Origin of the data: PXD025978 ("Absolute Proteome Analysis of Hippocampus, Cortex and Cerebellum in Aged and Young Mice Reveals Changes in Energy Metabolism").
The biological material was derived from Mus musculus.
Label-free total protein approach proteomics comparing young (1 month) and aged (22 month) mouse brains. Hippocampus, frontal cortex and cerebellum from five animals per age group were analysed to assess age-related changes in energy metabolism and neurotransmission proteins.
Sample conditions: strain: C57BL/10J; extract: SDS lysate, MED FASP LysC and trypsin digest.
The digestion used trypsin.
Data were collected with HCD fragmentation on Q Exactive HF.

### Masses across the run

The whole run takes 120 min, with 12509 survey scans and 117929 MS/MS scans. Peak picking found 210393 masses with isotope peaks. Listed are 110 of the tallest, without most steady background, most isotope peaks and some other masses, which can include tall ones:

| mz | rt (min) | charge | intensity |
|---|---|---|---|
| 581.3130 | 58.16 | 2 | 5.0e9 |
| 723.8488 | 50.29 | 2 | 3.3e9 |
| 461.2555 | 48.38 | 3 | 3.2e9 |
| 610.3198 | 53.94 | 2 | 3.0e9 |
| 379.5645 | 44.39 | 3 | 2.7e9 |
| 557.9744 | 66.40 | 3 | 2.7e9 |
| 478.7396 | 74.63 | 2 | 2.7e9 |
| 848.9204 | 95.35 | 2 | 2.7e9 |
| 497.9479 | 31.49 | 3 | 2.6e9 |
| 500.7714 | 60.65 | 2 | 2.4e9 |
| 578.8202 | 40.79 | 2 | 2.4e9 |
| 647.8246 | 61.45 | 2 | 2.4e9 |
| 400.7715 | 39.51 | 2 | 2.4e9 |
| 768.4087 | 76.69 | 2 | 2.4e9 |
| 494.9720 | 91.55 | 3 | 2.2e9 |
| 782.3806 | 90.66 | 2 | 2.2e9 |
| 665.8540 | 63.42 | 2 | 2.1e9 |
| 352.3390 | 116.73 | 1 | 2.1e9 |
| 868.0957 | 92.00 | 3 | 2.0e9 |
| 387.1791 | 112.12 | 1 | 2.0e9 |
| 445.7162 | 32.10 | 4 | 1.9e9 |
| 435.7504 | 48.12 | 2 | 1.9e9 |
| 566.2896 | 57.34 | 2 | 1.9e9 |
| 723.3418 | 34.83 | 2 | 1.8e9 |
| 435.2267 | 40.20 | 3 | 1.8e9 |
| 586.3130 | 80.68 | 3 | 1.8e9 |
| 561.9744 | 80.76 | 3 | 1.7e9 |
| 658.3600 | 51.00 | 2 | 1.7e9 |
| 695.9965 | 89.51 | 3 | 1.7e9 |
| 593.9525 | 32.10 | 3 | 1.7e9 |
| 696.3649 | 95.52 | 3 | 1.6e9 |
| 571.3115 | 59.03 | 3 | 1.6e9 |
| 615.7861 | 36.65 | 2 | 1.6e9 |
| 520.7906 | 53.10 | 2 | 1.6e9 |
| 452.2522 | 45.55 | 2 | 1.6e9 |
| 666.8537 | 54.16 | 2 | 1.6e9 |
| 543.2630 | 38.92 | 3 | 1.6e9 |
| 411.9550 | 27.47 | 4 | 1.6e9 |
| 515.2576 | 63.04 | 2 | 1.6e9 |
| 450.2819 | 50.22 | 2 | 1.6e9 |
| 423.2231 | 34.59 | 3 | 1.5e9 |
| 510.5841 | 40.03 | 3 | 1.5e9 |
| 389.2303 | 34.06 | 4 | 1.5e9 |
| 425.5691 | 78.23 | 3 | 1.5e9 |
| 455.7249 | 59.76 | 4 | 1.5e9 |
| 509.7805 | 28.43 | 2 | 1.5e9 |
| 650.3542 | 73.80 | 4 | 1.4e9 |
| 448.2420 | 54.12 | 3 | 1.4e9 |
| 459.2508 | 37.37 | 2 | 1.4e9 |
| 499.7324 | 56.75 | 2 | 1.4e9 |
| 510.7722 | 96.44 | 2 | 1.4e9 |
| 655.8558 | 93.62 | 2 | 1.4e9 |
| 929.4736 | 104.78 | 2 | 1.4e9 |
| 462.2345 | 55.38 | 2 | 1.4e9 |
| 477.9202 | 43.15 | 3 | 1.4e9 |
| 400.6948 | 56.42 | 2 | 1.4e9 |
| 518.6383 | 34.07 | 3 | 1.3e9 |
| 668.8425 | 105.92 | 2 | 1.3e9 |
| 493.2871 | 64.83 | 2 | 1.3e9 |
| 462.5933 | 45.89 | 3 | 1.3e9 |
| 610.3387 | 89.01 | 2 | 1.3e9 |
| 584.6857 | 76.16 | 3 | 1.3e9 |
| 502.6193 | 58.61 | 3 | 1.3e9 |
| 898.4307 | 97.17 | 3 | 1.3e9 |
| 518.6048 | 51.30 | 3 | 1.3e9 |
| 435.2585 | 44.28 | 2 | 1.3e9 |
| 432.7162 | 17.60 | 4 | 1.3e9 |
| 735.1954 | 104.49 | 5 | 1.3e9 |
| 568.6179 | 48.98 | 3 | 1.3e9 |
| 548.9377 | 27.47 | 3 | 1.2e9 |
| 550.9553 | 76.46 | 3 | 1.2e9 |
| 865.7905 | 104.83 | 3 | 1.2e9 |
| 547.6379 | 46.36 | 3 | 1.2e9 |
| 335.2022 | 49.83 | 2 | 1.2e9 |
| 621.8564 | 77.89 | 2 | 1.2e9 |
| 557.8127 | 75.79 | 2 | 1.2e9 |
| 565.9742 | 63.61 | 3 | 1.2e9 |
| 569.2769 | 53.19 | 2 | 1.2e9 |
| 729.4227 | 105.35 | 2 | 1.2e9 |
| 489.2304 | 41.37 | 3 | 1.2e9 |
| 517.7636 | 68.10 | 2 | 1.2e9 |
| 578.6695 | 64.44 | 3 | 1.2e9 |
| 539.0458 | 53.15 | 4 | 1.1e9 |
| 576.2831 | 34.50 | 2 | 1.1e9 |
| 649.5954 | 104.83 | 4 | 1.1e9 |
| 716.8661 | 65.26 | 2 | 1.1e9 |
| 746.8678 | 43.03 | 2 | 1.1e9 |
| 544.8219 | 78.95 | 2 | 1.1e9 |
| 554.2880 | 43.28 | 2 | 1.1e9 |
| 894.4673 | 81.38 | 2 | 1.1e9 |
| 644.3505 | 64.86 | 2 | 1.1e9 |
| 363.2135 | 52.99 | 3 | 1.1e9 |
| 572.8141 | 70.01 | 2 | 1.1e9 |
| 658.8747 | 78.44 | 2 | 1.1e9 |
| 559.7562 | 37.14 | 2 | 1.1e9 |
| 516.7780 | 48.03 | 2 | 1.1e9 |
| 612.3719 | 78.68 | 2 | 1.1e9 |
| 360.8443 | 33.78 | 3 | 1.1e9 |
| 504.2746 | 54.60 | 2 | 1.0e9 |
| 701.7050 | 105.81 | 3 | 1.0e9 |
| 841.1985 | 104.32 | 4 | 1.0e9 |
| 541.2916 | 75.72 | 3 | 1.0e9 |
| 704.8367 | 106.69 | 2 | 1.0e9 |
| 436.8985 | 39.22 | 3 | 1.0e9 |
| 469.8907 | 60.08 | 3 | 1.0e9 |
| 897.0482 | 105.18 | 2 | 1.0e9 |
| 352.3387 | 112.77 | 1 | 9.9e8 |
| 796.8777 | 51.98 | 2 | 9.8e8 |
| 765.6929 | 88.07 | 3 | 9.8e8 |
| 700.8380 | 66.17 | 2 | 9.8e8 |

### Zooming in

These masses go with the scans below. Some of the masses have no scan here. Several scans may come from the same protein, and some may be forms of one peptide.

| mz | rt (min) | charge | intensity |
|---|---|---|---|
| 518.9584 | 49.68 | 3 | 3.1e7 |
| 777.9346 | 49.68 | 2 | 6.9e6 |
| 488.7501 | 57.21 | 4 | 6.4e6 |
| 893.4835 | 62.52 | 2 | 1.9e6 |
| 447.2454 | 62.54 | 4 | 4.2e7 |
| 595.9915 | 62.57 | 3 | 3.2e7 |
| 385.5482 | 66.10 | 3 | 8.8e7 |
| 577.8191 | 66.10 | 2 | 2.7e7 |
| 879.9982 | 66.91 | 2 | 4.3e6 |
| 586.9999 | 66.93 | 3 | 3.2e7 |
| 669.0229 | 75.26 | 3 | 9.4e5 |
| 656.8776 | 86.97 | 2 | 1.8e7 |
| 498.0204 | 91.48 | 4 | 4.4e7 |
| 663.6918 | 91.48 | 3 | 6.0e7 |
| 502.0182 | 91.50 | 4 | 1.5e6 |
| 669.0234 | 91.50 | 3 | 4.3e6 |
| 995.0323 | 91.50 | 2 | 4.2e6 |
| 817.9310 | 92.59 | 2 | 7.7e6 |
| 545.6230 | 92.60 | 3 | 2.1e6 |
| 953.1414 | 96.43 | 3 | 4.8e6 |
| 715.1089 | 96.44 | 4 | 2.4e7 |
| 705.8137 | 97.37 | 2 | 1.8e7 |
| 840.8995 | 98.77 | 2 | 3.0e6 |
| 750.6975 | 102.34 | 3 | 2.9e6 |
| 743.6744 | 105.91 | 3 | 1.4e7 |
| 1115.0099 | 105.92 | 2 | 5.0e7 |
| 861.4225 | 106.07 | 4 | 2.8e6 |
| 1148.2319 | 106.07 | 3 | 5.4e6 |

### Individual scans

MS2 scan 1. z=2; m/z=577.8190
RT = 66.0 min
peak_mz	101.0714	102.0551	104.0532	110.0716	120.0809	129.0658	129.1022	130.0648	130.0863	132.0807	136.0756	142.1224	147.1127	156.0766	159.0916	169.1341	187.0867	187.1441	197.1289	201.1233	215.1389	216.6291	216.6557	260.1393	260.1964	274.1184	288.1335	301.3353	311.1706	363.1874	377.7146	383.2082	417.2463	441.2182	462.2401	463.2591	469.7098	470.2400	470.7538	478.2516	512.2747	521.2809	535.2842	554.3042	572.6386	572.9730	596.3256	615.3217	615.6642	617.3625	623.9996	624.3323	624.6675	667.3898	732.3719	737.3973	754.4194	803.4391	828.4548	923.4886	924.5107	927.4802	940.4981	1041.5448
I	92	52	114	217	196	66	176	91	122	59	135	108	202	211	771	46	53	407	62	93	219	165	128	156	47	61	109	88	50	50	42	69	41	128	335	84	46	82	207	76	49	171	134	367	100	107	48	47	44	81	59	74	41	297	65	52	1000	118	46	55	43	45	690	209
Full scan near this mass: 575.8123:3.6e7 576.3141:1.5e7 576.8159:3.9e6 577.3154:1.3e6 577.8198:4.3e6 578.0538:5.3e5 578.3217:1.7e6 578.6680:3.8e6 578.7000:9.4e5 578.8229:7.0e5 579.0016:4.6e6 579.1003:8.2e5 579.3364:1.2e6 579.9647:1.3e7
Interpreted peaks: immonium E (102.0551), immonium H (110.0716), y1+ (156.0766), immonium W (159.0916), a2+ (187.1441), b2-H2O+ (197.1289), int(SI) (201.1233), b2+ (215.1389), int(TW-CO) (260.1393), int(WS) (274.1184), int(TW) (288.1335), y6++ (377.7146), b3-H2O+ (383.2082), y3+ (441.2182), y7-NH3++ (462.2401), b4-H2O+ (470.2400), y7++ (470.7538), y8-H2O++ (512.2747), y8++ (521.2809), y4+ (554.3042), y5+ (667.3898), y6-NH3+ (737.3973), y6+ (754.4194), y7+ (940.4981), y8+ (1041.5448)
Sequence: ITWSIIREH - 99%
Protein: V-type proton ATPase catalytic subunit A (Atp6v1a, P50516)

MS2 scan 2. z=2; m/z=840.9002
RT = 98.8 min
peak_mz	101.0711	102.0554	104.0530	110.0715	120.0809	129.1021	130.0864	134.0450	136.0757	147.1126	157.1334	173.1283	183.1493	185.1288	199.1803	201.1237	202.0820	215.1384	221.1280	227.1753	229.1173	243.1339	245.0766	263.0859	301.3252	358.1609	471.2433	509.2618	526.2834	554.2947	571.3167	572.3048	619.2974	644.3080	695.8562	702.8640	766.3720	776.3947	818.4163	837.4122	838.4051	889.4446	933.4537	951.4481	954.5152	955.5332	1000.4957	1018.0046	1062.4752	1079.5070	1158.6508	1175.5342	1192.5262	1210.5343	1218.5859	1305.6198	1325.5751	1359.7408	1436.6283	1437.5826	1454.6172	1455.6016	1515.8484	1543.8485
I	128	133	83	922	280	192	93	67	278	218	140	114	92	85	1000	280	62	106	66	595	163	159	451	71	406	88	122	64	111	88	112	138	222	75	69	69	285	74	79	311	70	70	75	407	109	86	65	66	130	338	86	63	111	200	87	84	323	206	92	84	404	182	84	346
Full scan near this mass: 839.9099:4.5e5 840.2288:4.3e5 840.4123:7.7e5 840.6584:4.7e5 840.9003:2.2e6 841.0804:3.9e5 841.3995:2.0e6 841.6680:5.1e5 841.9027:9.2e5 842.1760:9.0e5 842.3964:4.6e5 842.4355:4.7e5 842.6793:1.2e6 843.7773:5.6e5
Interpreted peaks: immonium Q (101.0711), immonium E (102.0554), immonium M (104.0530), immonium F (120.0809), y1+ (134.0450), int(SL-CO) (173.1283), a2+ (199.1803), int(SL) (201.1237), int(LE-CO) (215.1384), b2+ (227.1753), int(LE) (243.1339), y2-H2O+ (245.0766), y2+ (263.0859), y3-H2O+ (358.1609), b4+ (471.2433), y5+ (619.2974), b11-H2O++ (644.3080), y6+ (766.3720), y7+ (837.4122), y8+ (951.4481), b9+ (1062.4752), y9+ (1079.5070), y10-H2O+ (1192.5262), y10+ (1210.5343), b10+ (1218.5859), b11+ (1305.6198), y11+ (1325.5751), y12-NH3+ (1437.5826), y12+ (1454.6172)
Sequence: LLEDMQNAFRSLED - 99%
Protein: V-type proton ATPase catalytic subunit A (Atp6v1a, P50516)

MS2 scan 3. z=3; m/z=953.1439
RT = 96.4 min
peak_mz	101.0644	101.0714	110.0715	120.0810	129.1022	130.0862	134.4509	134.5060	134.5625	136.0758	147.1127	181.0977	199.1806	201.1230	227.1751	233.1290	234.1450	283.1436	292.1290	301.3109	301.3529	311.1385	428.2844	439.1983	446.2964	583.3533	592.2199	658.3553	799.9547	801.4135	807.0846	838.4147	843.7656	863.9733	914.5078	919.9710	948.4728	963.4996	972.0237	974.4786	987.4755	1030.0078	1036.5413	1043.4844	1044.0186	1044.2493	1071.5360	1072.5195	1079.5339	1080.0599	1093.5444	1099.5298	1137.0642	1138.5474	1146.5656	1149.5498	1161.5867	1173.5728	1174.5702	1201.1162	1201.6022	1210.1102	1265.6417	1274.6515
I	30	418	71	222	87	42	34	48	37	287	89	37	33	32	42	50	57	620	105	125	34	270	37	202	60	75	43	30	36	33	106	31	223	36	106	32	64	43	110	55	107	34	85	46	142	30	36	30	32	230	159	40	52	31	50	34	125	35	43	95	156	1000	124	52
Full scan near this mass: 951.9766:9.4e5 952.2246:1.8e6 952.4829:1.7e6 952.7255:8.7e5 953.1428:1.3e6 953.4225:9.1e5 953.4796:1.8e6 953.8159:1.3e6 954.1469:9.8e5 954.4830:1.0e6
Interpreted peaks: immonium Q (101.0714), immonium H (110.0715), immonium F (120.0810), y1-H2O+ (129.1022), y1-NH3+ (130.0862), immonium Y (136.0758), y1+ (147.1127), int(II-CO) (199.1806), int(II) (227.1751), y2+ (234.1450), a2+ (283.1436), int(YQ) (292.1290), b2+ (311.1385), y4-H2O+ (428.2844), b3+ (439.1983), y4+ (446.2964), y5+ (583.3533), y13++ (799.9547), y20+++ (807.0846), y14++ (863.9733), y15++ (914.5078), y16-NH3++ (963.4996), y16++ (972.0237), y17++ (1036.5413), y18-NH3++ (1071.5360), y18++ (1080.0599), y19++ (1161.5867), y20-H2O++ (1201.1162), y20-NH3++ (1201.6022), y20++ (1210.1102), y21-NH3++ (1265.6417)
Sequence: FYQPYSEDTQQQIIRETFHLVSK - 99%
Protein: AP-3 complex subunit sigma-1 (Ap3s1, Q9DCR2)

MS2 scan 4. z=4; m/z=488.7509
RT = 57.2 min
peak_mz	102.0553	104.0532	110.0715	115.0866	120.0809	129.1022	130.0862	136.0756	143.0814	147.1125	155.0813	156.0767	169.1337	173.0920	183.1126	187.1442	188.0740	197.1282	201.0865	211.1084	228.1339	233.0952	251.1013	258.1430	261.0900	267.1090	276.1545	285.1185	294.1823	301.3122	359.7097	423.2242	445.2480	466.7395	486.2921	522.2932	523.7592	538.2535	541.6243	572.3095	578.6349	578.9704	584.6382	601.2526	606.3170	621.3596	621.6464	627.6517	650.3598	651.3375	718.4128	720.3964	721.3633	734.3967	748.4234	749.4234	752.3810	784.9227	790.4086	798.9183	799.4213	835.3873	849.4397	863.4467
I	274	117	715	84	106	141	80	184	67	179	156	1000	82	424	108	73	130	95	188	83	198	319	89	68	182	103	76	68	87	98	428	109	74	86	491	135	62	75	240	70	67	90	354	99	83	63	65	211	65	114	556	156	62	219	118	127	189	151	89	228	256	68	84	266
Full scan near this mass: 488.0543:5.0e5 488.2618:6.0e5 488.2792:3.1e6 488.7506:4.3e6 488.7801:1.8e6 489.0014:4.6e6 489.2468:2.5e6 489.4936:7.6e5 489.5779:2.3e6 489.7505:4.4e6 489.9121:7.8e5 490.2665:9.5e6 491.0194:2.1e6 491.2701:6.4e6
Interpreted peaks: immonium E (102.0553), immonium M (104.0532), immonium H (110.0715), immonium F (120.0809), y1-H2O+ (129.1022), y1-NH3+ (130.0862), y1+ (147.1125), b2+ (233.0952), y2-H2O+ (258.1430), y2+ (276.1545), y3+ (423.2242), y7+ (835.3873)
Sequence: TMSKEISVIQHTSSFEK - 80%; or something else - 20%
Protein: Transcription factor HIVEP3 (Hivep3, A2A884), if the peptide is right
Apparently also in the isolation window: NKDDQITLDEFK/3 at m/z 489.24, with y2+ (294.1823), y4+ (538.2535), b5+ (601.2526), y5+ (651.3375), y6+ (752.3810)

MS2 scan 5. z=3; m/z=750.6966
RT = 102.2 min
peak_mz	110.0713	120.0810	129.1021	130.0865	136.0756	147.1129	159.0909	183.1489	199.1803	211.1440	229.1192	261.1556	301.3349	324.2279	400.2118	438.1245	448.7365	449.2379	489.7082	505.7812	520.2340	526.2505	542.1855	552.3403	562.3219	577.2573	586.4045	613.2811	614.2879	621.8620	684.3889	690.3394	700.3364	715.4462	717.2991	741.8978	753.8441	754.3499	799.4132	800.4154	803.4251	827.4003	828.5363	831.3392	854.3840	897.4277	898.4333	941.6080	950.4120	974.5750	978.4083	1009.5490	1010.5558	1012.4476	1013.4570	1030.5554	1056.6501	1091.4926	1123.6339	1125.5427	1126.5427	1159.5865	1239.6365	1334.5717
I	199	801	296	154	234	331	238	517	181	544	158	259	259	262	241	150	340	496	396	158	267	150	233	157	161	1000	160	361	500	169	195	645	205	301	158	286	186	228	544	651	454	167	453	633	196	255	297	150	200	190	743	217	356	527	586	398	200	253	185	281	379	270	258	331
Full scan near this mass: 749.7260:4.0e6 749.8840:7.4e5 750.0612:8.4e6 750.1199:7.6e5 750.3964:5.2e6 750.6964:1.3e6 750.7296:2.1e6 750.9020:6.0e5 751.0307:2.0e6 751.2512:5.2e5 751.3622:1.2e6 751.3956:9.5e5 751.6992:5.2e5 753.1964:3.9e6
Interpreted peaks: immonium F (120.0810), y1-H2O+ (129.1021), y1-NH3+ (130.0865), y1+ (147.1129), y2+ (261.1556), b8++ (489.7082), y5+ (520.2340), y6+ (577.2573), b5+ (614.2879), y7+ (690.3394), b6+ (717.2991), y8+ (803.4251), b7+ (831.3392), a8+ (950.4120), b8+ (978.4083), y11+ (1030.5554), b9+ (1091.4926), y12+ (1159.5865), b12+ (1334.5717)
Sequence: RDENVCNFLEGGLLIGGSDNK - 99%
Protein: AP-3 complex subunit sigma-1 (Ap3s1, Q9DCR2)
Apparently also in the isolation window: DPM(ox)RAIVPILLDANVSTYDK/3 at m/z 749.73, with y4+ (526.2505), y5+ (613.2811), b7+ (799.4132), y8+ (897.4277), b9+ (1009.5490), y10+ (1125.5427)

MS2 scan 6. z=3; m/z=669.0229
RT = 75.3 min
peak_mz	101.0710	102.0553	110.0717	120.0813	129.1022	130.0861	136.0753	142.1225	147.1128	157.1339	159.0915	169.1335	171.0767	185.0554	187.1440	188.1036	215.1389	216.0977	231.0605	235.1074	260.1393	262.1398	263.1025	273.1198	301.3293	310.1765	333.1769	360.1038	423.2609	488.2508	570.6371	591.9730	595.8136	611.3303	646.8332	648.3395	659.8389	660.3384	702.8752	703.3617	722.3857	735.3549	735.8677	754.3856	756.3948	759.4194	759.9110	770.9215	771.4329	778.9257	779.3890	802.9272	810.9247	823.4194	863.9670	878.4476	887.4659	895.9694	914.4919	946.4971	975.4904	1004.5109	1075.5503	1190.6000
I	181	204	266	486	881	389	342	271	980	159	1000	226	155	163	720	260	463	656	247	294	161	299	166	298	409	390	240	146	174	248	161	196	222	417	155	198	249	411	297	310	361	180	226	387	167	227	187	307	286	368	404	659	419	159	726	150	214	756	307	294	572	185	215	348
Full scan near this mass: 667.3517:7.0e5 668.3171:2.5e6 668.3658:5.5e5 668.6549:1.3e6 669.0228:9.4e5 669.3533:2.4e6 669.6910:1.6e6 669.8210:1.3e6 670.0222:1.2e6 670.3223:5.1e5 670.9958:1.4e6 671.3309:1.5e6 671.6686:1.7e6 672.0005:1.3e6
Compared with scan 1, this peptide measures about 850.42 Da heavier. Shared peaks include scan 1's b2+. Shifted by that mass, divided by the ion's charge: that scan's y6++ to 802.9272 (y13++ here), y7++ to 895.9694 (y14++ here), y8++ to 946.4971 (y15++ here).
Interpreted peaks: immonium E (102.0553), immonium H (110.0717), y1-H2O+ (129.1022), y1-NH3+ (130.0861), immonium Y (136.0753), y1+ (147.1128), immonium W (159.0915), a2+ (187.1440), b2+ (215.1389), y2+ (310.1765), y3+ (423.2609), b4+ (488.2508), y11++ (702.8752), y12++ (759.4194), y13++ (802.9272), y14-CH4SO++ (863.9670), y14++ (895.9694), y15-CH4SO++ (914.4919), y15++ (946.4971)
Sequence: ITWSIIREHM(ox)GEILYK - 99%
Protein: V-type proton ATPase catalytic subunit A (Atp6v1a, P50516)

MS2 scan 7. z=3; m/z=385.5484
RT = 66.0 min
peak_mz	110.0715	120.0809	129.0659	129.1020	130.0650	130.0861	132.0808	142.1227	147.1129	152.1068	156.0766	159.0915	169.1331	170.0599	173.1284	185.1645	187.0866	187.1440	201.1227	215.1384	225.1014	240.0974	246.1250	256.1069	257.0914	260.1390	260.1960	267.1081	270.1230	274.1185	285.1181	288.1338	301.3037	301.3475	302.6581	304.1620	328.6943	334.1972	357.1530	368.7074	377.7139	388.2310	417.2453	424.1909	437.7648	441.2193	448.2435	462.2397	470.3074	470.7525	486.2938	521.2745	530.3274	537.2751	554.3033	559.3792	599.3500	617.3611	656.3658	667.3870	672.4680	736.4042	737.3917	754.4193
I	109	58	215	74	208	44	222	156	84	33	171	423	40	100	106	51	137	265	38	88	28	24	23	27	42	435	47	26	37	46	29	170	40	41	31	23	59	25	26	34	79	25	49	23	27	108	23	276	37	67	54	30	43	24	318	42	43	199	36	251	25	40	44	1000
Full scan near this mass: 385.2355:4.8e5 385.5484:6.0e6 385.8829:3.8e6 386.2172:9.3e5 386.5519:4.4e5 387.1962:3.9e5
Same neutral mass as scan 1, at another charge and at about the same time. The peaks in common include that scan's y1+, y3+, y4+, y5+, y6+, y6++, y7++ and y8++.
Interpreted peaks: immonium H (110.0715), y1+ (156.0766), immonium W (159.0915), int(SI-CO) (173.1284), a2+ (187.1440), int(SI) (201.1227), b2+ (215.1384), int(WS-CO) (246.1250), int(WS-H2O) (256.1069), int(TW-CO) (260.1390), y2-H2O+ (267.1081), int(TW-H2O) (270.1230), int(WS) (274.1185), y2+ (285.1181), int(TW) (288.1338), y5++ (334.1972), y6-H2O++ (368.7074), y6++ (377.7139), y3-NH3+ (424.1909), y3+ (441.2193), y7-NH3++ (462.2397), int(SIIR) (470.3074), y7++ (470.7525), y8++ (521.2745), y4-NH3+ (537.2751), y4+ (554.3033), y5+ (667.3870), y6-H2O+ (736.4042), y6-NH3+ (737.3917), y6+ (754.4193)
Sequence: ITWSIIREH - 99%
Protein: V-type proton ATPase catalytic subunit A (Atp6v1a, P50516)

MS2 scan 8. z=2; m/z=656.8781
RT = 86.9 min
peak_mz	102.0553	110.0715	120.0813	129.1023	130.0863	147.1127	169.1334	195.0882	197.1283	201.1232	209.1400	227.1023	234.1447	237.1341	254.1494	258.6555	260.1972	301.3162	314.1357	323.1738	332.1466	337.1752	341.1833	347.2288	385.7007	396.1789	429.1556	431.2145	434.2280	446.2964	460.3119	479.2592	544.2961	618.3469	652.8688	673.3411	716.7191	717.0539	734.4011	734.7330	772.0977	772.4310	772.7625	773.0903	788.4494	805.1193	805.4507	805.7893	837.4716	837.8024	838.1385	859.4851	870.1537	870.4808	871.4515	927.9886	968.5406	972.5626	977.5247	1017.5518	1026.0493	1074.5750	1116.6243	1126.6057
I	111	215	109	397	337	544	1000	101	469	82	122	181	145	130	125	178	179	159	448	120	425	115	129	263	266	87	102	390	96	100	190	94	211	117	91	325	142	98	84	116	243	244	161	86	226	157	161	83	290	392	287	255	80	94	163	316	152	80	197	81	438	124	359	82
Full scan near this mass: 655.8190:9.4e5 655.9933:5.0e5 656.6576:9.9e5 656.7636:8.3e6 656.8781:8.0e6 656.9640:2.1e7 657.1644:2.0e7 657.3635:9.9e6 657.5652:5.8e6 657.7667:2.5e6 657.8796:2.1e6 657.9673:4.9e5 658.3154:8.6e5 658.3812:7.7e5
Interpreted peaks: y1-H2O+ (129.1023), y1-NH3+ (130.0863), y1+ (147.1127), a2+ (169.1334), b2+ (197.1283), y2+ (234.1447), b3+ (254.1494), b4-H2O+ (323.1738), b4+ (341.1833), y3+ (347.2288), y4+ (446.2964), y5-NH3+ (544.2961), y6+ (618.3469), y8+ (788.4494), y9+ (859.4851), y10+ (972.5626), y12+ (1116.6243)
Sequence: PVGSLAGIGDVLSK - 99%
Protein: Barrier-to-autointegration factor (Banf1, O54962)

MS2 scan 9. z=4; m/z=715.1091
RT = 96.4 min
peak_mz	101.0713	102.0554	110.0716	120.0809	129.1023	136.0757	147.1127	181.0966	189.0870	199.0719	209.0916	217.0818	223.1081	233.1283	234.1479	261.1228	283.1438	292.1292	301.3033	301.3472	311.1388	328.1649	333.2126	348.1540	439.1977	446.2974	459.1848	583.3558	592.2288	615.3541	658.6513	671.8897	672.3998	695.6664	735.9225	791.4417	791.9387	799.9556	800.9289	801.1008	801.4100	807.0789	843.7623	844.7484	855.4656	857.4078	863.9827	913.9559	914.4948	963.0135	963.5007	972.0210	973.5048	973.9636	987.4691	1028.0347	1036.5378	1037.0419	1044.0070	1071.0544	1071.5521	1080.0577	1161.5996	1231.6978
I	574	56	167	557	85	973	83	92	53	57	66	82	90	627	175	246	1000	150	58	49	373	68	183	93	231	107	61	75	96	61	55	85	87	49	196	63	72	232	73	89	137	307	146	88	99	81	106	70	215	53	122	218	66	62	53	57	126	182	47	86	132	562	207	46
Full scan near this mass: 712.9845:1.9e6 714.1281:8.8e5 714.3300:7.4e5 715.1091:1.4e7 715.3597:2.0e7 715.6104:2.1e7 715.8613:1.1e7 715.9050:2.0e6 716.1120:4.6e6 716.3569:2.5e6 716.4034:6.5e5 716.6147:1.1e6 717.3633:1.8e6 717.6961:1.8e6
Same neutral mass as scan 3, in a different charge state and at about the same time. Recurring here: scan 3's y5+, y13++, y14++, y16++, y17++, y18++, y19++ and y20+++.
Interpreted peaks: immonium Q (101.0713), immonium E (102.0554), immonium H (110.0716), immonium F (120.0809), y1-H2O+ (129.1023), immonium Y (136.0757), y1+ (147.1127), int(SE-CO) (189.0870), int(SE-H2O) (199.0719), int(SE) (217.0818), int(PY-CO) (233.1283), y2+ (234.1479), int(PY) (261.1228), a2+ (283.1438), int(YQ) (292.1292), b2+ (311.1388), y3+ (333.2126), int(PYS) (348.1540), b3+ (439.1977), y4+ (446.2974), y5+ (583.3558), int(PYSED) (592.2288), y10++ (615.3541), y11++ (671.8897), y12++ (735.9225), y13-NH3++ (791.4417), y13-NH3++ 13C (791.9387), y13++ (799.9556), y20+++ (807.0789), y14-NH3++ (855.4656), y14++ (863.9827), y16-H2O++ (963.0135), y16-NH3++ (963.5007), y16++ (972.0210), y17-NH3++ (1028.0347), y17++ (1036.5378), y17++ 13C (1037.0419), y18-H2O++ (1071.0544), y18-NH3++ (1071.5521), y18++ (1080.0577), y19++ (1161.5996)
Sequence: FYQPYSEDTQQQIIRETFHLVSK - 99%
Protein: AP-3 complex subunit sigma-1 (Ap3s1, Q9DCR2)

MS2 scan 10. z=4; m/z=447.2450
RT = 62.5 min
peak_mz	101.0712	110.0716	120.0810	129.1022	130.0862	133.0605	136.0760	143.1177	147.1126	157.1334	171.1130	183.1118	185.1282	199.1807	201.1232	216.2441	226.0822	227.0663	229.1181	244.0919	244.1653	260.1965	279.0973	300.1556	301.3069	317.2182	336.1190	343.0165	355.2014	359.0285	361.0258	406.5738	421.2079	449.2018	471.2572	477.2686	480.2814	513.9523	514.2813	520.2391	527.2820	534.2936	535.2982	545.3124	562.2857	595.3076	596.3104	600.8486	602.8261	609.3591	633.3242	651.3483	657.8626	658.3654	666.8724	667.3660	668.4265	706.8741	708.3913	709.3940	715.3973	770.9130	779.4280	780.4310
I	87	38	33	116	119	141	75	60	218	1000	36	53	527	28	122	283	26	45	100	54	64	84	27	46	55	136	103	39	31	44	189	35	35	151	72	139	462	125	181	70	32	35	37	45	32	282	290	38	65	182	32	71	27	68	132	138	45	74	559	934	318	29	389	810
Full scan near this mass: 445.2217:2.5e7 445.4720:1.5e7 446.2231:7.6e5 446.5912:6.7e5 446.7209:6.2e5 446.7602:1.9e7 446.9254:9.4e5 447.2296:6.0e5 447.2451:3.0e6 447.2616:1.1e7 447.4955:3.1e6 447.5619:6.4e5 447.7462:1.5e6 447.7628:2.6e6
Interpreted peaks: immonium Q (101.0712), y1-H2O+ (129.1022), y1-NH3+ (130.0862), y1+ (147.1126), a2+ (201.1232), b2+ (229.1181), y10+++ (406.5738), y12+++ (477.2686), y10-NH3++ (600.8486), y10++ (609.3591), y11-H2O++ (657.8626), y11-NH3++ (658.3654), y11++ (666.8724), y12++ (715.3973), y13-NH3++ (770.9130), y13++ (779.4280)
Sequence: LDQPDWTGRLRITSK - 90%
Protein: Adaptin ear-binding coat-associated protein 1 (Necap1, Q9CR95)

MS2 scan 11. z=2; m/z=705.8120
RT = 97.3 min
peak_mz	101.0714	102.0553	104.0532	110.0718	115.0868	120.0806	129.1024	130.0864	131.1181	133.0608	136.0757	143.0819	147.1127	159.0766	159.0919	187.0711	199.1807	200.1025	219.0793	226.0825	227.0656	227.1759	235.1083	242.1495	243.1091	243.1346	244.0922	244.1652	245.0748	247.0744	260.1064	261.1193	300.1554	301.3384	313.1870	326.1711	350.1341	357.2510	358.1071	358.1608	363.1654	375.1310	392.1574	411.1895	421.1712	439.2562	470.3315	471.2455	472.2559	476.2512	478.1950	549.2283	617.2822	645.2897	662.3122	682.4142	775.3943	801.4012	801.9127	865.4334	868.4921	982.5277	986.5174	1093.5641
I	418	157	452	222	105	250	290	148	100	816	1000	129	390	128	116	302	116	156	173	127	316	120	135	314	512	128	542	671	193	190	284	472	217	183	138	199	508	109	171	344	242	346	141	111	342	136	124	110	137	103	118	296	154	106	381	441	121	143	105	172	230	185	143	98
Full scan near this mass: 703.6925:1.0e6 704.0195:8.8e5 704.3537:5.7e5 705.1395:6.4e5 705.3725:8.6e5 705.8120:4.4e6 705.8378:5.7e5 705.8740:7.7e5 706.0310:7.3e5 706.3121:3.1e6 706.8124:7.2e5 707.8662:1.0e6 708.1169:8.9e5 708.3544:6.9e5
Interpreted peaks: immonium Q (101.0714), immonium E (102.0553), immonium M (104.0532), y1+ (133.0608), immonium Y (136.0757), a2+ (159.0766), b2+ (187.0711), y2-H2O+ (243.1091), y2-NH3+ (244.0922), y2+ (261.1193), int(AQL) (313.1870), b3+ (350.1341), int(LED) (358.1608), int(YAQ) (363.1654), y3-NH3+ (375.1310), y3+ (392.1574), b4+ (421.1712), int(LLED) (471.2455), int(YAQL) (476.2512), int(DYAQ) (478.1950), b5+ (549.2283), b6-NH3+ (645.2897), b6+ (662.3122), b7+ (775.3943)
Sequence: ADYAQLLEDMQN - 99%
Protein: V-type proton ATPase catalytic subunit A (Atp6v1a, P50516)

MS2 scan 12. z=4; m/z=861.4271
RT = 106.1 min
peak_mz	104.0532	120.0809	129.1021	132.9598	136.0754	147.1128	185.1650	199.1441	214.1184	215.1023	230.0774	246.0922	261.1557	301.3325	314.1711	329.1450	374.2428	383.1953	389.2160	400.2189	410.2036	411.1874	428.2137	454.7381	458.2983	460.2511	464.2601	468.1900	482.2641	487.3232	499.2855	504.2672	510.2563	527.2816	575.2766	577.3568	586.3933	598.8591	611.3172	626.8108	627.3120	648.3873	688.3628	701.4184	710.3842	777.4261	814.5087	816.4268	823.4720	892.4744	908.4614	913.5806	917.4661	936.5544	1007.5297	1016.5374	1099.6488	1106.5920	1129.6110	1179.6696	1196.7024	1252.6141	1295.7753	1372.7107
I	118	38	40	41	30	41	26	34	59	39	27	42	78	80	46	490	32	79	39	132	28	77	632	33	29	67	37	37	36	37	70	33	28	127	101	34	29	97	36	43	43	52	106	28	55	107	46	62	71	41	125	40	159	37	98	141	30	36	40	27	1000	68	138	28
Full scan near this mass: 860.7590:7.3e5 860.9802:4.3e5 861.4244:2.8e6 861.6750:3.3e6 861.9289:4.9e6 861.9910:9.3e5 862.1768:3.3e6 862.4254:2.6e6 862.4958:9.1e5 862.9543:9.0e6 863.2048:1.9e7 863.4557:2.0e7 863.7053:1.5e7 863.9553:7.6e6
Interpreted peaks: immonium M (104.0532), y1-H2O+ (129.1021), y1+ (147.1128), int(MGG) (246.0922), y2+ (261.1557), int(LAE) (314.1711), y3+ (389.2160), int(QIDA) (428.2137), b8++ (454.7381), y4+ (460.2511), b4+ (464.2601), b9++ (504.2672), y5+ (575.2766), b5+ (577.3568), b12++ (626.8108), b12++ 13C (627.3120), b6+ (648.3873), y6+ (688.3628), b7+ (777.4261), y7+ (816.4268), b8+ (908.4614), y8+ (917.4661), b9+ (1007.5297), y9+ (1016.5374), y10+ (1129.6110), b12+ (1252.6141), y12+ (1372.7107)
Sequence: VHNILAEMVMGGMVLETNMNEIVTQIDAQNK - 99%
Protein: AP-3 complex subunit sigma-1 (Ap3s1, Q9DCR2)

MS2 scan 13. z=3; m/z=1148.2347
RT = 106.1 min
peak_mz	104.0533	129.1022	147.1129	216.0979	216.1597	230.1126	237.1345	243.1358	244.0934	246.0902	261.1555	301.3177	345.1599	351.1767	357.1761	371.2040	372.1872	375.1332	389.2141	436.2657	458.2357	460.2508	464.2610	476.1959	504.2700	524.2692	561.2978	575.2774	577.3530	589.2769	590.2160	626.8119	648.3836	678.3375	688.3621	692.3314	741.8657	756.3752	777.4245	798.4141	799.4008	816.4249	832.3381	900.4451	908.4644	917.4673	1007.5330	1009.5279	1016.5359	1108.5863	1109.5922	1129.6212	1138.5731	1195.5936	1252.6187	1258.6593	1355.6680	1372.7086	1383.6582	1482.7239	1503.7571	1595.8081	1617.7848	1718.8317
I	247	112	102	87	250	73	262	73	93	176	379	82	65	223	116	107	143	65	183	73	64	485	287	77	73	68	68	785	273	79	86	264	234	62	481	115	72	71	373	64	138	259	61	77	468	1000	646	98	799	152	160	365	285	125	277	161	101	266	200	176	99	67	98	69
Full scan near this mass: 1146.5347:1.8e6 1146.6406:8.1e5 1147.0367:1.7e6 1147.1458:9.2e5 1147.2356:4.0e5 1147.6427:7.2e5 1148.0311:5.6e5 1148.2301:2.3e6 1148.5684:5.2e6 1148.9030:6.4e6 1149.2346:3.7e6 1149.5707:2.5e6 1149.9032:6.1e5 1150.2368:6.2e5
The same neutral mass as scan 12, in a different charge state and at about the same time. Recurring here: that scan's y4+, y5+, y6+, y7+, y8+, y9+, y10+ and y12+.
Interpreted peaks: immonium M (104.0533), y1-H2O+ (129.1022), y1+ (147.1129), int(TN) (216.0979), int(TQ) (230.1126), b2+ (237.1345), int(LE) (243.1358), int(NE) (244.0934), int(NM) (246.0902), y2+ (261.1555), int(VMGG) (345.1599), b3+ (351.1767), int(NEI) (357.1761), y3-H2O+ (371.2040), y3-NH3+ (372.1872), int(MNE) (375.1332), y3+ (389.2141), a4+ (436.2657), y4+ (460.2508), b4+ (464.2610), b9++ (504.2700), y5+ (575.2774), b12++ (626.8119), b6+ (648.3836), y12-NH3++ (678.3375), y6+ (688.3621), b13++ (692.3314), b14++ (741.8657), b7+ (777.4245), b15++ (798.4141), y7-NH3+ (799.4008), y7+ (816.4249), y8-NH3+ (900.4451), b8+ (908.4644), y8+ (917.4673), b9+ (1007.5330), y9+ (1016.5359), y10+ (1129.6212), b10+ (1138.5731), b11+ (1195.5936), b12+ (1252.6187), y11+ (1258.6593), y12-NH3+ (1355.6680), y12+ (1372.7086), b13+ (1383.6582), b14+ (1482.7239), y13+ (1503.7571), b15+ (1595.8081), y14+ (1617.7848), y15+ (1718.8317)
Sequence: VHNILAEMVMGGMVLETNMNEIVTQIDAQNK - 99%
Protein: AP-3 complex subunit sigma-1 (Ap3s1, Q9DCR2)

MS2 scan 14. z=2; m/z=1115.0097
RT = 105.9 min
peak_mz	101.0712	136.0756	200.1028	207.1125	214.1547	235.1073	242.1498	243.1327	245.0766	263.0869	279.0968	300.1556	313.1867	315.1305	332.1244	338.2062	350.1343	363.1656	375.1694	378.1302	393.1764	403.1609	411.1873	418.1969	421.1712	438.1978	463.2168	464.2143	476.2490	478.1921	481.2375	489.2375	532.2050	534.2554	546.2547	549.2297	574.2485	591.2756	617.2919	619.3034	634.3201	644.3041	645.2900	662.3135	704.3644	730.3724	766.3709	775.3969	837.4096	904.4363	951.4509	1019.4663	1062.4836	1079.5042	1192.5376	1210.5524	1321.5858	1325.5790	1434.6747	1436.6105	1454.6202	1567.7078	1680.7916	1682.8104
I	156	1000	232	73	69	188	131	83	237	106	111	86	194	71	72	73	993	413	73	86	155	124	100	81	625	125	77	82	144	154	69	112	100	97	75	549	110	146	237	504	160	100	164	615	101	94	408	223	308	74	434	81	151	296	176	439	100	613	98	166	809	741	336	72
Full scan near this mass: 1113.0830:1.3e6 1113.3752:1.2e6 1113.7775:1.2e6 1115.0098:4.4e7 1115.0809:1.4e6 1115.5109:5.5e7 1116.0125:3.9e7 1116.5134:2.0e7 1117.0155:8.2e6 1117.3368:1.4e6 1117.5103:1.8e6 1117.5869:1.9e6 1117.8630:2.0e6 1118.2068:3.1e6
Compared with scan 2, the neutral mass is about 548.22 Da heavier. Shared peaks include scan 2's y5+, y6+, y7+, y8+, y9+, y10+, y11+ and y12+. Shifted by that mass: scan 2's b2+ to 775.3969 (b7+ here), b4+ to 1019.4663 (b9+ here).
Interpreted peaks: immonium Q (101.0712), immonium Y (136.0756), int(AQ) (200.1028), int(YA-CO) (207.1125), int(QL-CO) (214.1547), int(YA) (235.1073), int(QL) (242.1498), int(LE) (243.1327), y2-H2O+ (245.0766), y2+ (263.0869), int(DY) (279.0968), int(AQL) (313.1867), b3-H2O+ (332.1244), b3+ (350.1343), int(YAQ) (363.1656), a4+ (393.1764), b4-H2O+ (403.1609), b4+ (421.1712), int(YAQL) (476.2490), int(DYAQ) (478.1921), b5-NH3+ (532.2050), b5+ (549.2297), y5+ (619.3034), a6+ (634.3201), b6-H2O+ (644.3041), b6-NH3+ (645.2900), b6+ (662.3135), y6+ (766.3709), b7+ (775.3969), y7+ (837.4096), b8+ (904.4363), y8+ (951.4509), b9+ (1019.4663), y9-NH3+ (1062.4836), y9+ (1079.5042), y10-H2O+ (1192.5376), y10+ (1210.5524), y11+ (1325.5790), y12-H2O+ (1436.6105), y12+ (1454.6202), y13+ (1567.7078), y14+ (1680.7916)
Sequence: ADYAQLLEDMQNAFRSLED - 98%
Protein: V-type proton ATPase catalytic subunit A (Atp6v1a, P50516)

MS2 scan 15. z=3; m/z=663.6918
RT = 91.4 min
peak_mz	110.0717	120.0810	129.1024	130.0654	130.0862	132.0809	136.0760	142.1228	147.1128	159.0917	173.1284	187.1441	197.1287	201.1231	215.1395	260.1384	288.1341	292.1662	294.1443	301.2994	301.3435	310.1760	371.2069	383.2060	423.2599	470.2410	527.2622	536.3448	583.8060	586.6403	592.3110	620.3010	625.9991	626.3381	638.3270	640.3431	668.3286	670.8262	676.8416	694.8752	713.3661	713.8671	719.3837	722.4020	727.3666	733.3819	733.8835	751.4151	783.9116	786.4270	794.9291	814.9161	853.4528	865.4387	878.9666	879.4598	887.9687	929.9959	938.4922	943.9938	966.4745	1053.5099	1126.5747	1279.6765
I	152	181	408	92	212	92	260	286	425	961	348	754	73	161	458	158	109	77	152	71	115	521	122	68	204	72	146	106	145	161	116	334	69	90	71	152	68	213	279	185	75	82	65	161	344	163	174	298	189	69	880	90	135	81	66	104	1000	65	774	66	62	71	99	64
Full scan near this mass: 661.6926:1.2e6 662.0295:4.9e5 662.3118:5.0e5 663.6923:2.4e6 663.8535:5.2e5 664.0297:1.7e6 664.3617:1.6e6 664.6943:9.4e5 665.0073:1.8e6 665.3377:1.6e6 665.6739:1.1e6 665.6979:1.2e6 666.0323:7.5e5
Compared with scan 6, this peptide measures about 15.99 Da lighter. The peaks in common include that scan's b2+, y1+, y2+ and y3+. Moved by the same mass, divided by the ion's charge: that scan's y11++ to 694.8752, y12++ to 751.4151, y13++ to 794.9291, y14++ to 887.9687, y15++ to 938.4922.
Interpreted peaks: immonium H (110.0717), y1-H2O+ (129.1024), y1-NH3+ (130.0862), immonium Y (136.0760), y1+ (147.1128), immonium W (159.0917), int(SI-CO) (173.1284), a2+ (187.1441), b2-H2O+ (197.1287), int(SI) (201.1231), b2+ (215.1395), int(TW-CO) (260.1384), int(TW) (288.1341), y2-H2O+ (292.1662), y2+ (310.1760), b3-H2O+ (383.2060), y3+ (423.2599), b4-H2O+ (470.2410), y4+ (536.3448), y14+++ (592.3110), y15+++ (625.9991), y15+++ 13C (626.3381), y10++ (638.3270), y11++ (694.8752), y6+ (722.4020), b12++ (727.3666), y12++ (751.4151), b13++ (783.9116), y13++ (794.9291), y7+ (853.4528), y14-H2O++ (878.9666), y14-NH3++ (879.4598), y14++ (887.9687), y15++ (938.4922)
Sequence: ITWSIIREHMGEILYK - 99%
Protein: V-type proton ATPase catalytic subunit A (Atp6v1a, P50516)

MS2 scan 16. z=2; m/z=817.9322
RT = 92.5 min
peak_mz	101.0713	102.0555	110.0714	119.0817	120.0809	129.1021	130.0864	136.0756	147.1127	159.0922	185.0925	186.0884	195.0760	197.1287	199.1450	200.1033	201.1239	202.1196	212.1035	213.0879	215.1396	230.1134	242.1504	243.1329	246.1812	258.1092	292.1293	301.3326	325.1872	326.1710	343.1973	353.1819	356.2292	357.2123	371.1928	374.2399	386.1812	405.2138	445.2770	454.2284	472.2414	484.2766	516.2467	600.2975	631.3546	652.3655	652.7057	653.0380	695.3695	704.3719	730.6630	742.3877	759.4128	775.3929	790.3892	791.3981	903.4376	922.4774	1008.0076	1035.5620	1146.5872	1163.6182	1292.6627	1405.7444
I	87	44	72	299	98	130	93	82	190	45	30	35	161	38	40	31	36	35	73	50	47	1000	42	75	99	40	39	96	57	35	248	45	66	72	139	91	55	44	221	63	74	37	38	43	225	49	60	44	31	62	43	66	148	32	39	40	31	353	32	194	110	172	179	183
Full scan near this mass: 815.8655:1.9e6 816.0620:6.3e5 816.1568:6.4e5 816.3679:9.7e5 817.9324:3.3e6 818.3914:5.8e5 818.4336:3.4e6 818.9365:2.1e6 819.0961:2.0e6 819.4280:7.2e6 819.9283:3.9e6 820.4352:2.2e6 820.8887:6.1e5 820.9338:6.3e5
Interpreted peaks: immonium Q (101.0713), immonium E (102.0555), y1-H2O+ (129.1021), y1-NH3+ (130.0864), immonium Y (136.0756), y1+ (147.1127), immonium W (159.0922), int(AQ) (200.1033), a2+ (202.1196), b2-H2O+ (212.1035), b2-NH3+ (213.0879), int(LE-CO) (215.1396), b2+ (230.1134), int(QL) (242.1504), int(LE) (243.1329), y2+ (246.1812), int(EQ) (258.1092), int(YQ) (292.1293), b3-H2O+ (325.1872), b3-NH3+ (326.1710), b3+ (343.1973), int(QLE-H2O) (353.1819), y3-H2O+ (356.2292), y3-NH3+ (357.2123), int(QLE) (371.1928), y3+ (374.2399), int(QWA) (386.1812), int(QLY) (405.2138), y4+ (445.2770), b4-H2O+ (454.2284), b4+ (472.2414), int(LEQL) (484.2766), b5+ (600.2975), y5+ (631.3546), b6-H2O+ (695.3695), y6-NH3+ (742.3877), y6+ (759.4128), y7+ (922.4774), y8+ (1035.5620), y9-NH3+ (1146.5872), y9+ (1163.6182), y10+ (1292.6627), y11+ (1405.7444)
Sequence: TQLEQLYQWAQVK - 99%
Protein: Glutamate--cysteine ligase regulatory subunit (Gclm, O09172)

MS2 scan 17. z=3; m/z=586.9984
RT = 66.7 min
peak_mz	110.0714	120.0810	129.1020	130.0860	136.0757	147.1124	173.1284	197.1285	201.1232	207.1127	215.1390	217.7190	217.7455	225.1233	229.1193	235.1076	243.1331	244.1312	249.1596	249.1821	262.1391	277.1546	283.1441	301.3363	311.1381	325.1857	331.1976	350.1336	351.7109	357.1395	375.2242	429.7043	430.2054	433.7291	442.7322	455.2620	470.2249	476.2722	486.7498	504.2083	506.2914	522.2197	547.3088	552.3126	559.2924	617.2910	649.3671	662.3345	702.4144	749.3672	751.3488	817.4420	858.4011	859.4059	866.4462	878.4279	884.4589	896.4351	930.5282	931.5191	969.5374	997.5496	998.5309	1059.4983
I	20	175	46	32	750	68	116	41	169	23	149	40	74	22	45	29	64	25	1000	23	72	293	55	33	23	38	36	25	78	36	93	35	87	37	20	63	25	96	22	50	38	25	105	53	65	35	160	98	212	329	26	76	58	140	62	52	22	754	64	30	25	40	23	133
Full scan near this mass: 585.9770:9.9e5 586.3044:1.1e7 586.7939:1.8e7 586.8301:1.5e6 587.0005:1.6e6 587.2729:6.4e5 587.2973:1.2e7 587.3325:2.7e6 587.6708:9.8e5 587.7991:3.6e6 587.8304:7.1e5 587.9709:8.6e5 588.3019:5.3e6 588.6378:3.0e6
Interpreted peaks: y1-H2O+ (129.1020), y1-NH3+ (130.0860), y1+ (147.1124), y3-NH3+ (244.1312), y7++ (325.1857), b10-H2O++ (433.7291), b10++ (442.7322), y5+ (455.2620), b12-NH3++ (547.3088), y6+ (552.3126), y7+ (649.3671), b10-H2O+ (866.4462), b10+ (884.4589), b11+ (997.5496)
Sequence: PRASGTGGLSLLPPPPGGK - 90%
Protein: Adaptin ear-binding coat-associated protein 1 (Necap1, Q9CR95)

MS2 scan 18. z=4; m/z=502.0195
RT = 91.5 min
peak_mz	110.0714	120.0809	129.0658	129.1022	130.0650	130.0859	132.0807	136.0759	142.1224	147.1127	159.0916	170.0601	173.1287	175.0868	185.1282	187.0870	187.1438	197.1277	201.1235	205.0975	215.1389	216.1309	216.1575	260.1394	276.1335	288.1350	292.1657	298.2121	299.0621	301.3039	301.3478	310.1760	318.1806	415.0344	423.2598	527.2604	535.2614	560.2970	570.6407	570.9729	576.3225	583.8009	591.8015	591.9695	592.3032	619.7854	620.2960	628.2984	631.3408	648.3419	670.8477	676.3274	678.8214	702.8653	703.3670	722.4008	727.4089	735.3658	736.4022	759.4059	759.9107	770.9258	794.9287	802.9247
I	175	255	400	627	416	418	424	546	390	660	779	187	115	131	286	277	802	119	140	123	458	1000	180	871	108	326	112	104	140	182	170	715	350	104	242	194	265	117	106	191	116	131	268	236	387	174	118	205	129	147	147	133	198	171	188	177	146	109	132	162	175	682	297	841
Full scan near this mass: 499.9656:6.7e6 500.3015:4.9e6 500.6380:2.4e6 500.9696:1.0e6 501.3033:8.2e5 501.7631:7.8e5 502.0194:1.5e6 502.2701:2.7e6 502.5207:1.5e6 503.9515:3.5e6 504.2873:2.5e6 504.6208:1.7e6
The same neutral mass as scan 6, in a different charge state, but 16 min later. The peaks in common include scan 6's b2+, y1+, y2+, y3+, y11++, y12++ and y13++.
Interpreted peaks: immonium H (110.0714), y1-H2O+ (129.1022), y1-NH3+ (130.0859), immonium Y (136.0759), y1+ (147.1127), immonium W (159.0916), a2+ (187.1438), b2-H2O+ (197.1277), b2+ (215.1389), y2-H2O+ (292.1657), y2+ (310.1760), y3+ (423.2598), b9-NH3++ (560.2970), y15+++ (631.3408), b11++ (670.8477), y11++ (702.8653), y11++ 13C (703.3670), y6+ (722.4008), y12-CH4SO++ (727.4089), b12++ (735.3658), y12++ (759.4059), y12++ 13C (759.9107), y13-CH4SO++ (770.9258), y13++ (802.9247)
Sequence: ITWSIIREHM(ox)GEILYK - 99%
Protein: V-type proton ATPase catalytic subunit A (Atp6v1a, P50516)

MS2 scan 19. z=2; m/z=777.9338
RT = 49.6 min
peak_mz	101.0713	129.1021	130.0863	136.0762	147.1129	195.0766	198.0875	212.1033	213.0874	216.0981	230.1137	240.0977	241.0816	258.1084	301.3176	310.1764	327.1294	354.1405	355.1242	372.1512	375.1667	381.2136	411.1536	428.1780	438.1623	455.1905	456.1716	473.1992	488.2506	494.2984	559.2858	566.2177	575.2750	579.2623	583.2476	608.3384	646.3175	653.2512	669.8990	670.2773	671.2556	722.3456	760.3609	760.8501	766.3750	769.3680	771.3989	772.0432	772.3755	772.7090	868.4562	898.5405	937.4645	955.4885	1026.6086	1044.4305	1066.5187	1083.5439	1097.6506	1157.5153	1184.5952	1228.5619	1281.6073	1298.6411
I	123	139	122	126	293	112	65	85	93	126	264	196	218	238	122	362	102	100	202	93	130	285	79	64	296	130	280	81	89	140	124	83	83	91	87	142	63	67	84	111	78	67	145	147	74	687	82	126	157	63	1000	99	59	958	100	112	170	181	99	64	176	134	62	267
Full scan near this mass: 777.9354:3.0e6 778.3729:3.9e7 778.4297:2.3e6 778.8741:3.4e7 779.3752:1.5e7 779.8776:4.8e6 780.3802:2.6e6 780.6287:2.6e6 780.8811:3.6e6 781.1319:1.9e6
Interpreted peaks: y1-H2O+ (129.1021), y1-NH3+ (130.0863), y1+ (147.1129), b4-H2O+ (327.1294), y15++ (669.8990), y9+ (898.5405), y11+ (1026.6086), y12+ (1097.6506)
Sequence: SEAGLAGAPARAVSAVK - 90%
Protein: AP-3 complex subunit sigma-1 (Ap3s1, Q9DCR2)
Apparently also in the isolation window: QENTQSPYNLAYK/2 at m/z 778.37, with b2+ (258.1084), y2+ (310.1764), b3+ (372.1512), y3+ (381.2136), b4+ (473.1992), y4+ (494.2984), y5+ (608.3384), y7+ (868.4562), y8+ (955.4885), y9+ (1083.5439), y10+ (1184.5952), y11+ (1298.6411)

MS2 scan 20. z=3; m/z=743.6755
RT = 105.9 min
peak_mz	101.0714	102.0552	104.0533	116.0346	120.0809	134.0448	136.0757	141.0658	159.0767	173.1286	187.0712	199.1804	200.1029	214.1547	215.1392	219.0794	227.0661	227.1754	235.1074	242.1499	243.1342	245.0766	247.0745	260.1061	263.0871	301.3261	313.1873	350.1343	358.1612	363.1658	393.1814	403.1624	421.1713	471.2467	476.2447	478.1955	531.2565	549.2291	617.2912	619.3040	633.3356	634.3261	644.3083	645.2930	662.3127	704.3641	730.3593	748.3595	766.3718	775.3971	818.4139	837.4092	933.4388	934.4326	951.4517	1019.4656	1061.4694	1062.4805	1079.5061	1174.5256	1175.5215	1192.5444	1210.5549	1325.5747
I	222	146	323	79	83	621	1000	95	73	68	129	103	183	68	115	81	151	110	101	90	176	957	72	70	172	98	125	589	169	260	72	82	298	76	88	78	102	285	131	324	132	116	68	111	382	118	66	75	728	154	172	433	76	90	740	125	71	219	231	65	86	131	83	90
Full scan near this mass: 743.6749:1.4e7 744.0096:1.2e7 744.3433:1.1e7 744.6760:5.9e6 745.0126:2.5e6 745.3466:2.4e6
Same neutral mass as scan 14, in a different charge state and at about the same time. The peaks in common include scan 14's y2+, y5+, y6+, y7+, y8+, y9+, y10+ and y11+.
Interpreted peaks: immonium Q (101.0714), immonium E (102.0552), immonium M (104.0533), y1-H2O+ (116.0346), immonium F (120.0809), y1+ (134.0448), immonium Y (136.0757), a2+ (159.0767), b2+ (187.0712), int(LL-CO) (199.1804), int(AQ) (200.1029), int(QL-CO) (214.1547), int(LE-CO) (215.1392), int(DM-CO) (219.0794), int(LL) (227.1754), int(YA) (235.1074), int(QL) (242.1499), int(LE) (243.1342), y2-H2O+ (245.0766), int(DM) (247.0745), int(MQ) (260.1061), y2+ (263.0871), int(AQL) (313.1873), b3+ (350.1343), y3-H2O+ (358.1612), int(YAQ) (363.1658), b4-H2O+ (403.1624), b4+ (421.1713), int(LLED) (471.2467), int(DYAQ) (478.1955), y9-H2O++ (531.2565), b5+ (549.2291), y5+ (619.3040), b6-H2O+ (644.3083), b6-NH3+ (645.2930), b6+ (662.3127), y6-H2O+ (748.3595), y6+ (766.3718), b7+ (775.3971), y7+ (837.4092), y8-H2O+ (933.4388), y8-NH3+ (934.4326), y8+ (951.4517), b9+ (1019.4656), y9-NH3+ (1062.4805), y9+ (1079.5061), y10-H2O+ (1192.5444), y10+ (1210.5549), y11+ (1325.5747)
Sequence: ADYAQLLEDMQNAFRSLED - 99%
Protein: V-type proton ATPase catalytic subunit A (Atp6v1a, P50516)

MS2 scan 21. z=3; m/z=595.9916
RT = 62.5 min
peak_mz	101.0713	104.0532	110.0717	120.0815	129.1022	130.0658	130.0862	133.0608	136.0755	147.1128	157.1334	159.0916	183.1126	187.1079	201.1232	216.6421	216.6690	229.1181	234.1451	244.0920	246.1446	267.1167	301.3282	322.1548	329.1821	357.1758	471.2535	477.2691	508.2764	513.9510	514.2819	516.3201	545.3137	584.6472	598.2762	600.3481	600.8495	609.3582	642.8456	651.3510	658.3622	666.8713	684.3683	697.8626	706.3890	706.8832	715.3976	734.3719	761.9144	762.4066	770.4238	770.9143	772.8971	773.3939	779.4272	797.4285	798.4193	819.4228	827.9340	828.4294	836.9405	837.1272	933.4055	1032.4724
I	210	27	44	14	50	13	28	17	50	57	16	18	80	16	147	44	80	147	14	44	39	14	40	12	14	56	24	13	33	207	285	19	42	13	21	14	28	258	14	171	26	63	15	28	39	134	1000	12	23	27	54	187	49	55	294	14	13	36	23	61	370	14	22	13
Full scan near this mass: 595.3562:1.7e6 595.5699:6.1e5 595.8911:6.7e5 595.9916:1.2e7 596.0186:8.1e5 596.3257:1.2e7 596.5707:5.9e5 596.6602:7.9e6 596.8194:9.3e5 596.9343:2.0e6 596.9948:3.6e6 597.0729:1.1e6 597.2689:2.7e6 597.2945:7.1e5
The same neutral mass as scan 10, at another charge and at about the same time. Recurring here: scan 10's b2+, y1+, y10++, y11++, y12++, y12+++ and y13++.
Interpreted peaks: immonium Q (101.0713), y1-H2O+ (129.1022), y1-NH3+ (130.0862), y1+ (147.1128), y3-H2O++ (159.0916), a2+ (201.1232), b2+ (229.1181), y2+ (234.1451), int(DQ) (244.0920), a3+ (329.1821), b3+ (357.1758), y12+++ (477.2691), y9++ (516.3201), y10-H2O++ (600.3481), y10-NH3++ (600.8495), y10++ (609.3582), y11-NH3++ (658.3622), y11++ (666.8713), y12-H2O++ (706.3890), y12-NH3++ (706.8832), y12++ (715.3976), y13-H2O++ (770.4238), y13-NH3++ (770.9143), y13++ (779.4272), y14-H2O++ (827.9340), y14-NH3++ (828.4294), y14++ (836.9405)
Sequence: LDQPDWTGRLRITSK - 99%
Protein: Adaptin ear-binding coat-associated protein 1 (Necap1, Q9CR95)

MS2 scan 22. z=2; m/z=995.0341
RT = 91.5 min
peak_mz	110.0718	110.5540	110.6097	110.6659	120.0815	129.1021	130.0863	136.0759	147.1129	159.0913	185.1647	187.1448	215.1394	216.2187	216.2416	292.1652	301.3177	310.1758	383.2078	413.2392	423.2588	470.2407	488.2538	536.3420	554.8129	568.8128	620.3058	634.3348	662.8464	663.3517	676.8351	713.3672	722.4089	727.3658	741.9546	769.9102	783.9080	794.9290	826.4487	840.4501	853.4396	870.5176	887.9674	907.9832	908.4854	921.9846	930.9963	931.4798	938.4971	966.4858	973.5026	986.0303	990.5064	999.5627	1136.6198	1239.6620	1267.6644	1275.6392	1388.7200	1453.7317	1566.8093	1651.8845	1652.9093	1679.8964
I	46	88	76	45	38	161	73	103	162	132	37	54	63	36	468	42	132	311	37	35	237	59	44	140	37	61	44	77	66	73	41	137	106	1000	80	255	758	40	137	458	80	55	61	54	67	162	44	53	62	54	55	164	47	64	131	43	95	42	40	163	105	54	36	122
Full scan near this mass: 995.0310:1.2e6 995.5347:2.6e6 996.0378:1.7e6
Same neutral mass as scan 15, in a different charge state and at about the same time. Recurring here: that scan's y2+, y3+, y4+, y6+, y7+, y13++, y14++ and y15++.
Interpreted peaks: immonium H (110.0718), y1-H2O+ (129.1021), y1-NH3+ (130.0863), immonium Y (136.0759), y1+ (147.1129), immonium W (159.0913), a2+ (187.1448), b2+ (215.1394), y2-H2O+ (292.1652), y2+ (310.1758), b3-H2O+ (383.2078), int(GEIL) (413.2392), y3+ (423.2588), b4-H2O+ (470.2407), b4+ (488.2538), y4+ (536.3420), b9++ (568.8128), b10++ (634.3348), b11++ (662.8464), b11++ 13C (663.3517), y6+ (722.4089), b12++ (727.3658), b13++ (783.9080), y13++ (794.9290), b14++ (840.4501), y7+ (853.4396), b7+ (870.5176), y14++ (887.9674), b15++ (921.9846), y15++ (938.4971), prec-H2O++ (986.0303), y8+ (990.5064), b8+ (999.5627), b9+ (1136.6198), a10+ (1239.6620), b10+ (1267.6644), y10+ (1275.6392), y11+ (1388.7200), b12+ (1453.7317), b13+ (1566.8093), b14+ (1679.8964)
Sequence: ITWSIIREHMGEILYK - 99%
Protein: V-type proton ATPase catalytic subunit A (Atp6v1a, P50516)

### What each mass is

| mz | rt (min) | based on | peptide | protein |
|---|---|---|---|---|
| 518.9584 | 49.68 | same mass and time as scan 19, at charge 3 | SEAGLAGAPARAVSAVK | Ap3s1 |
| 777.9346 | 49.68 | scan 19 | SEAGLAGAPARAVSAVK | Ap3s1 |
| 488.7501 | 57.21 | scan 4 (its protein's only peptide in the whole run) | TMSKEISVIQHTSSFEK (uncertain) | Hivep3, if the peptide is right (rests on one peptide) |
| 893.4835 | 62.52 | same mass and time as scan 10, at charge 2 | LDQPDWTGRLRITSK | Necap1 |
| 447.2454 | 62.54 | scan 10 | LDQPDWTGRLRITSK | Necap1 |
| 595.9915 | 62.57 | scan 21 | LDQPDWTGRLRITSK | Necap1 |
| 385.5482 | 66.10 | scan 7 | ITWSIIREH | Atp6v1a |
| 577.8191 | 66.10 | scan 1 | ITWSIIREH | Atp6v1a |
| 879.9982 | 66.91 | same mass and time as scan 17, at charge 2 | PRASGTGGLSLLPPPPGGK | Necap1 |
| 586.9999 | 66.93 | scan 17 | PRASGTGGLSLLPPPPGGK | Necap1 |
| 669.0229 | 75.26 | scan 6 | ITWSIIREHM(ox)GEILYK | Atp6v1a |
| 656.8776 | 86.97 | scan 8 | PVGSLAGIGDVLSK | Banf1 |
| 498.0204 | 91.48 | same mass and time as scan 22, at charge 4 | ITWSIIREHMGEILYK | Atp6v1a |
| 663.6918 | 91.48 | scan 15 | ITWSIIREHMGEILYK | Atp6v1a |
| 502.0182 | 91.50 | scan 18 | ITWSIIREHM(ox)GEILYK | Atp6v1a |
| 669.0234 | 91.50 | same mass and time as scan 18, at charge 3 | ITWSIIREHM(ox)GEILYK | Atp6v1a |
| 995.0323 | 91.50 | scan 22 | ITWSIIREHMGEILYK | Atp6v1a |
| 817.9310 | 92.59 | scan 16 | TQLEQLYQWAQVK | Gclm |
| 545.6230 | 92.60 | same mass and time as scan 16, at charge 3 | TQLEQLYQWAQVK | Gclm |
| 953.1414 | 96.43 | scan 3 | FYQPYSEDTQQQIIRETFHLVSK | Ap3s1 |
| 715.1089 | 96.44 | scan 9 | FYQPYSEDTQQQIIRETFHLVSK | Ap3s1 |
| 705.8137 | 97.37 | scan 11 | ADYAQLLEDMQN | Atp6v1a |
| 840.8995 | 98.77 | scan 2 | LLEDMQNAFRSLED | Atp6v1a |
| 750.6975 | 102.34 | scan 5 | RDENVCNFLEGGLLIGGSDNK | Ap3s1 |
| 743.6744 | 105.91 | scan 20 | ADYAQLLEDMQNAFRSLED | Atp6v1a |
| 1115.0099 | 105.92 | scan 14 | ADYAQLLEDMQNAFRSLED | Atp6v1a |
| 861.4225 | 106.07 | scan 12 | VHNILAEMVMGGMVLETNMNEIVTQIDAQNK | Ap3s1 |
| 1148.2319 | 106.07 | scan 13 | VHNILAEMVMGGMVLETNMNEIVTQIDAQNK | Ap3s1 |

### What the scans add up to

- Scans 1, 2, 6, 7, 11, 14, 15, 18, 20 and 22: 5 peptides of V-type proton ATPase catalytic subunit A (Atp6v1a, P50516). These scans cover residues 565-580 and 599-617 of its 617 residues.
- Scans 3, 5, 9, 12, 13 and 19: 4 peptides of AP-3 complex subunit sigma-1 (Ap3s1, Q9DCR2). These scans cover residues 19-62, 116-146 and 150-166 of its 193 residues.
- Scans 10, 17 and 21: 2 peptides of Adaptin ear-binding coat-associated protein 1 (Necap1, Q9CR95). These scans cover residues 38-52 and 176-194 of its 275 residues.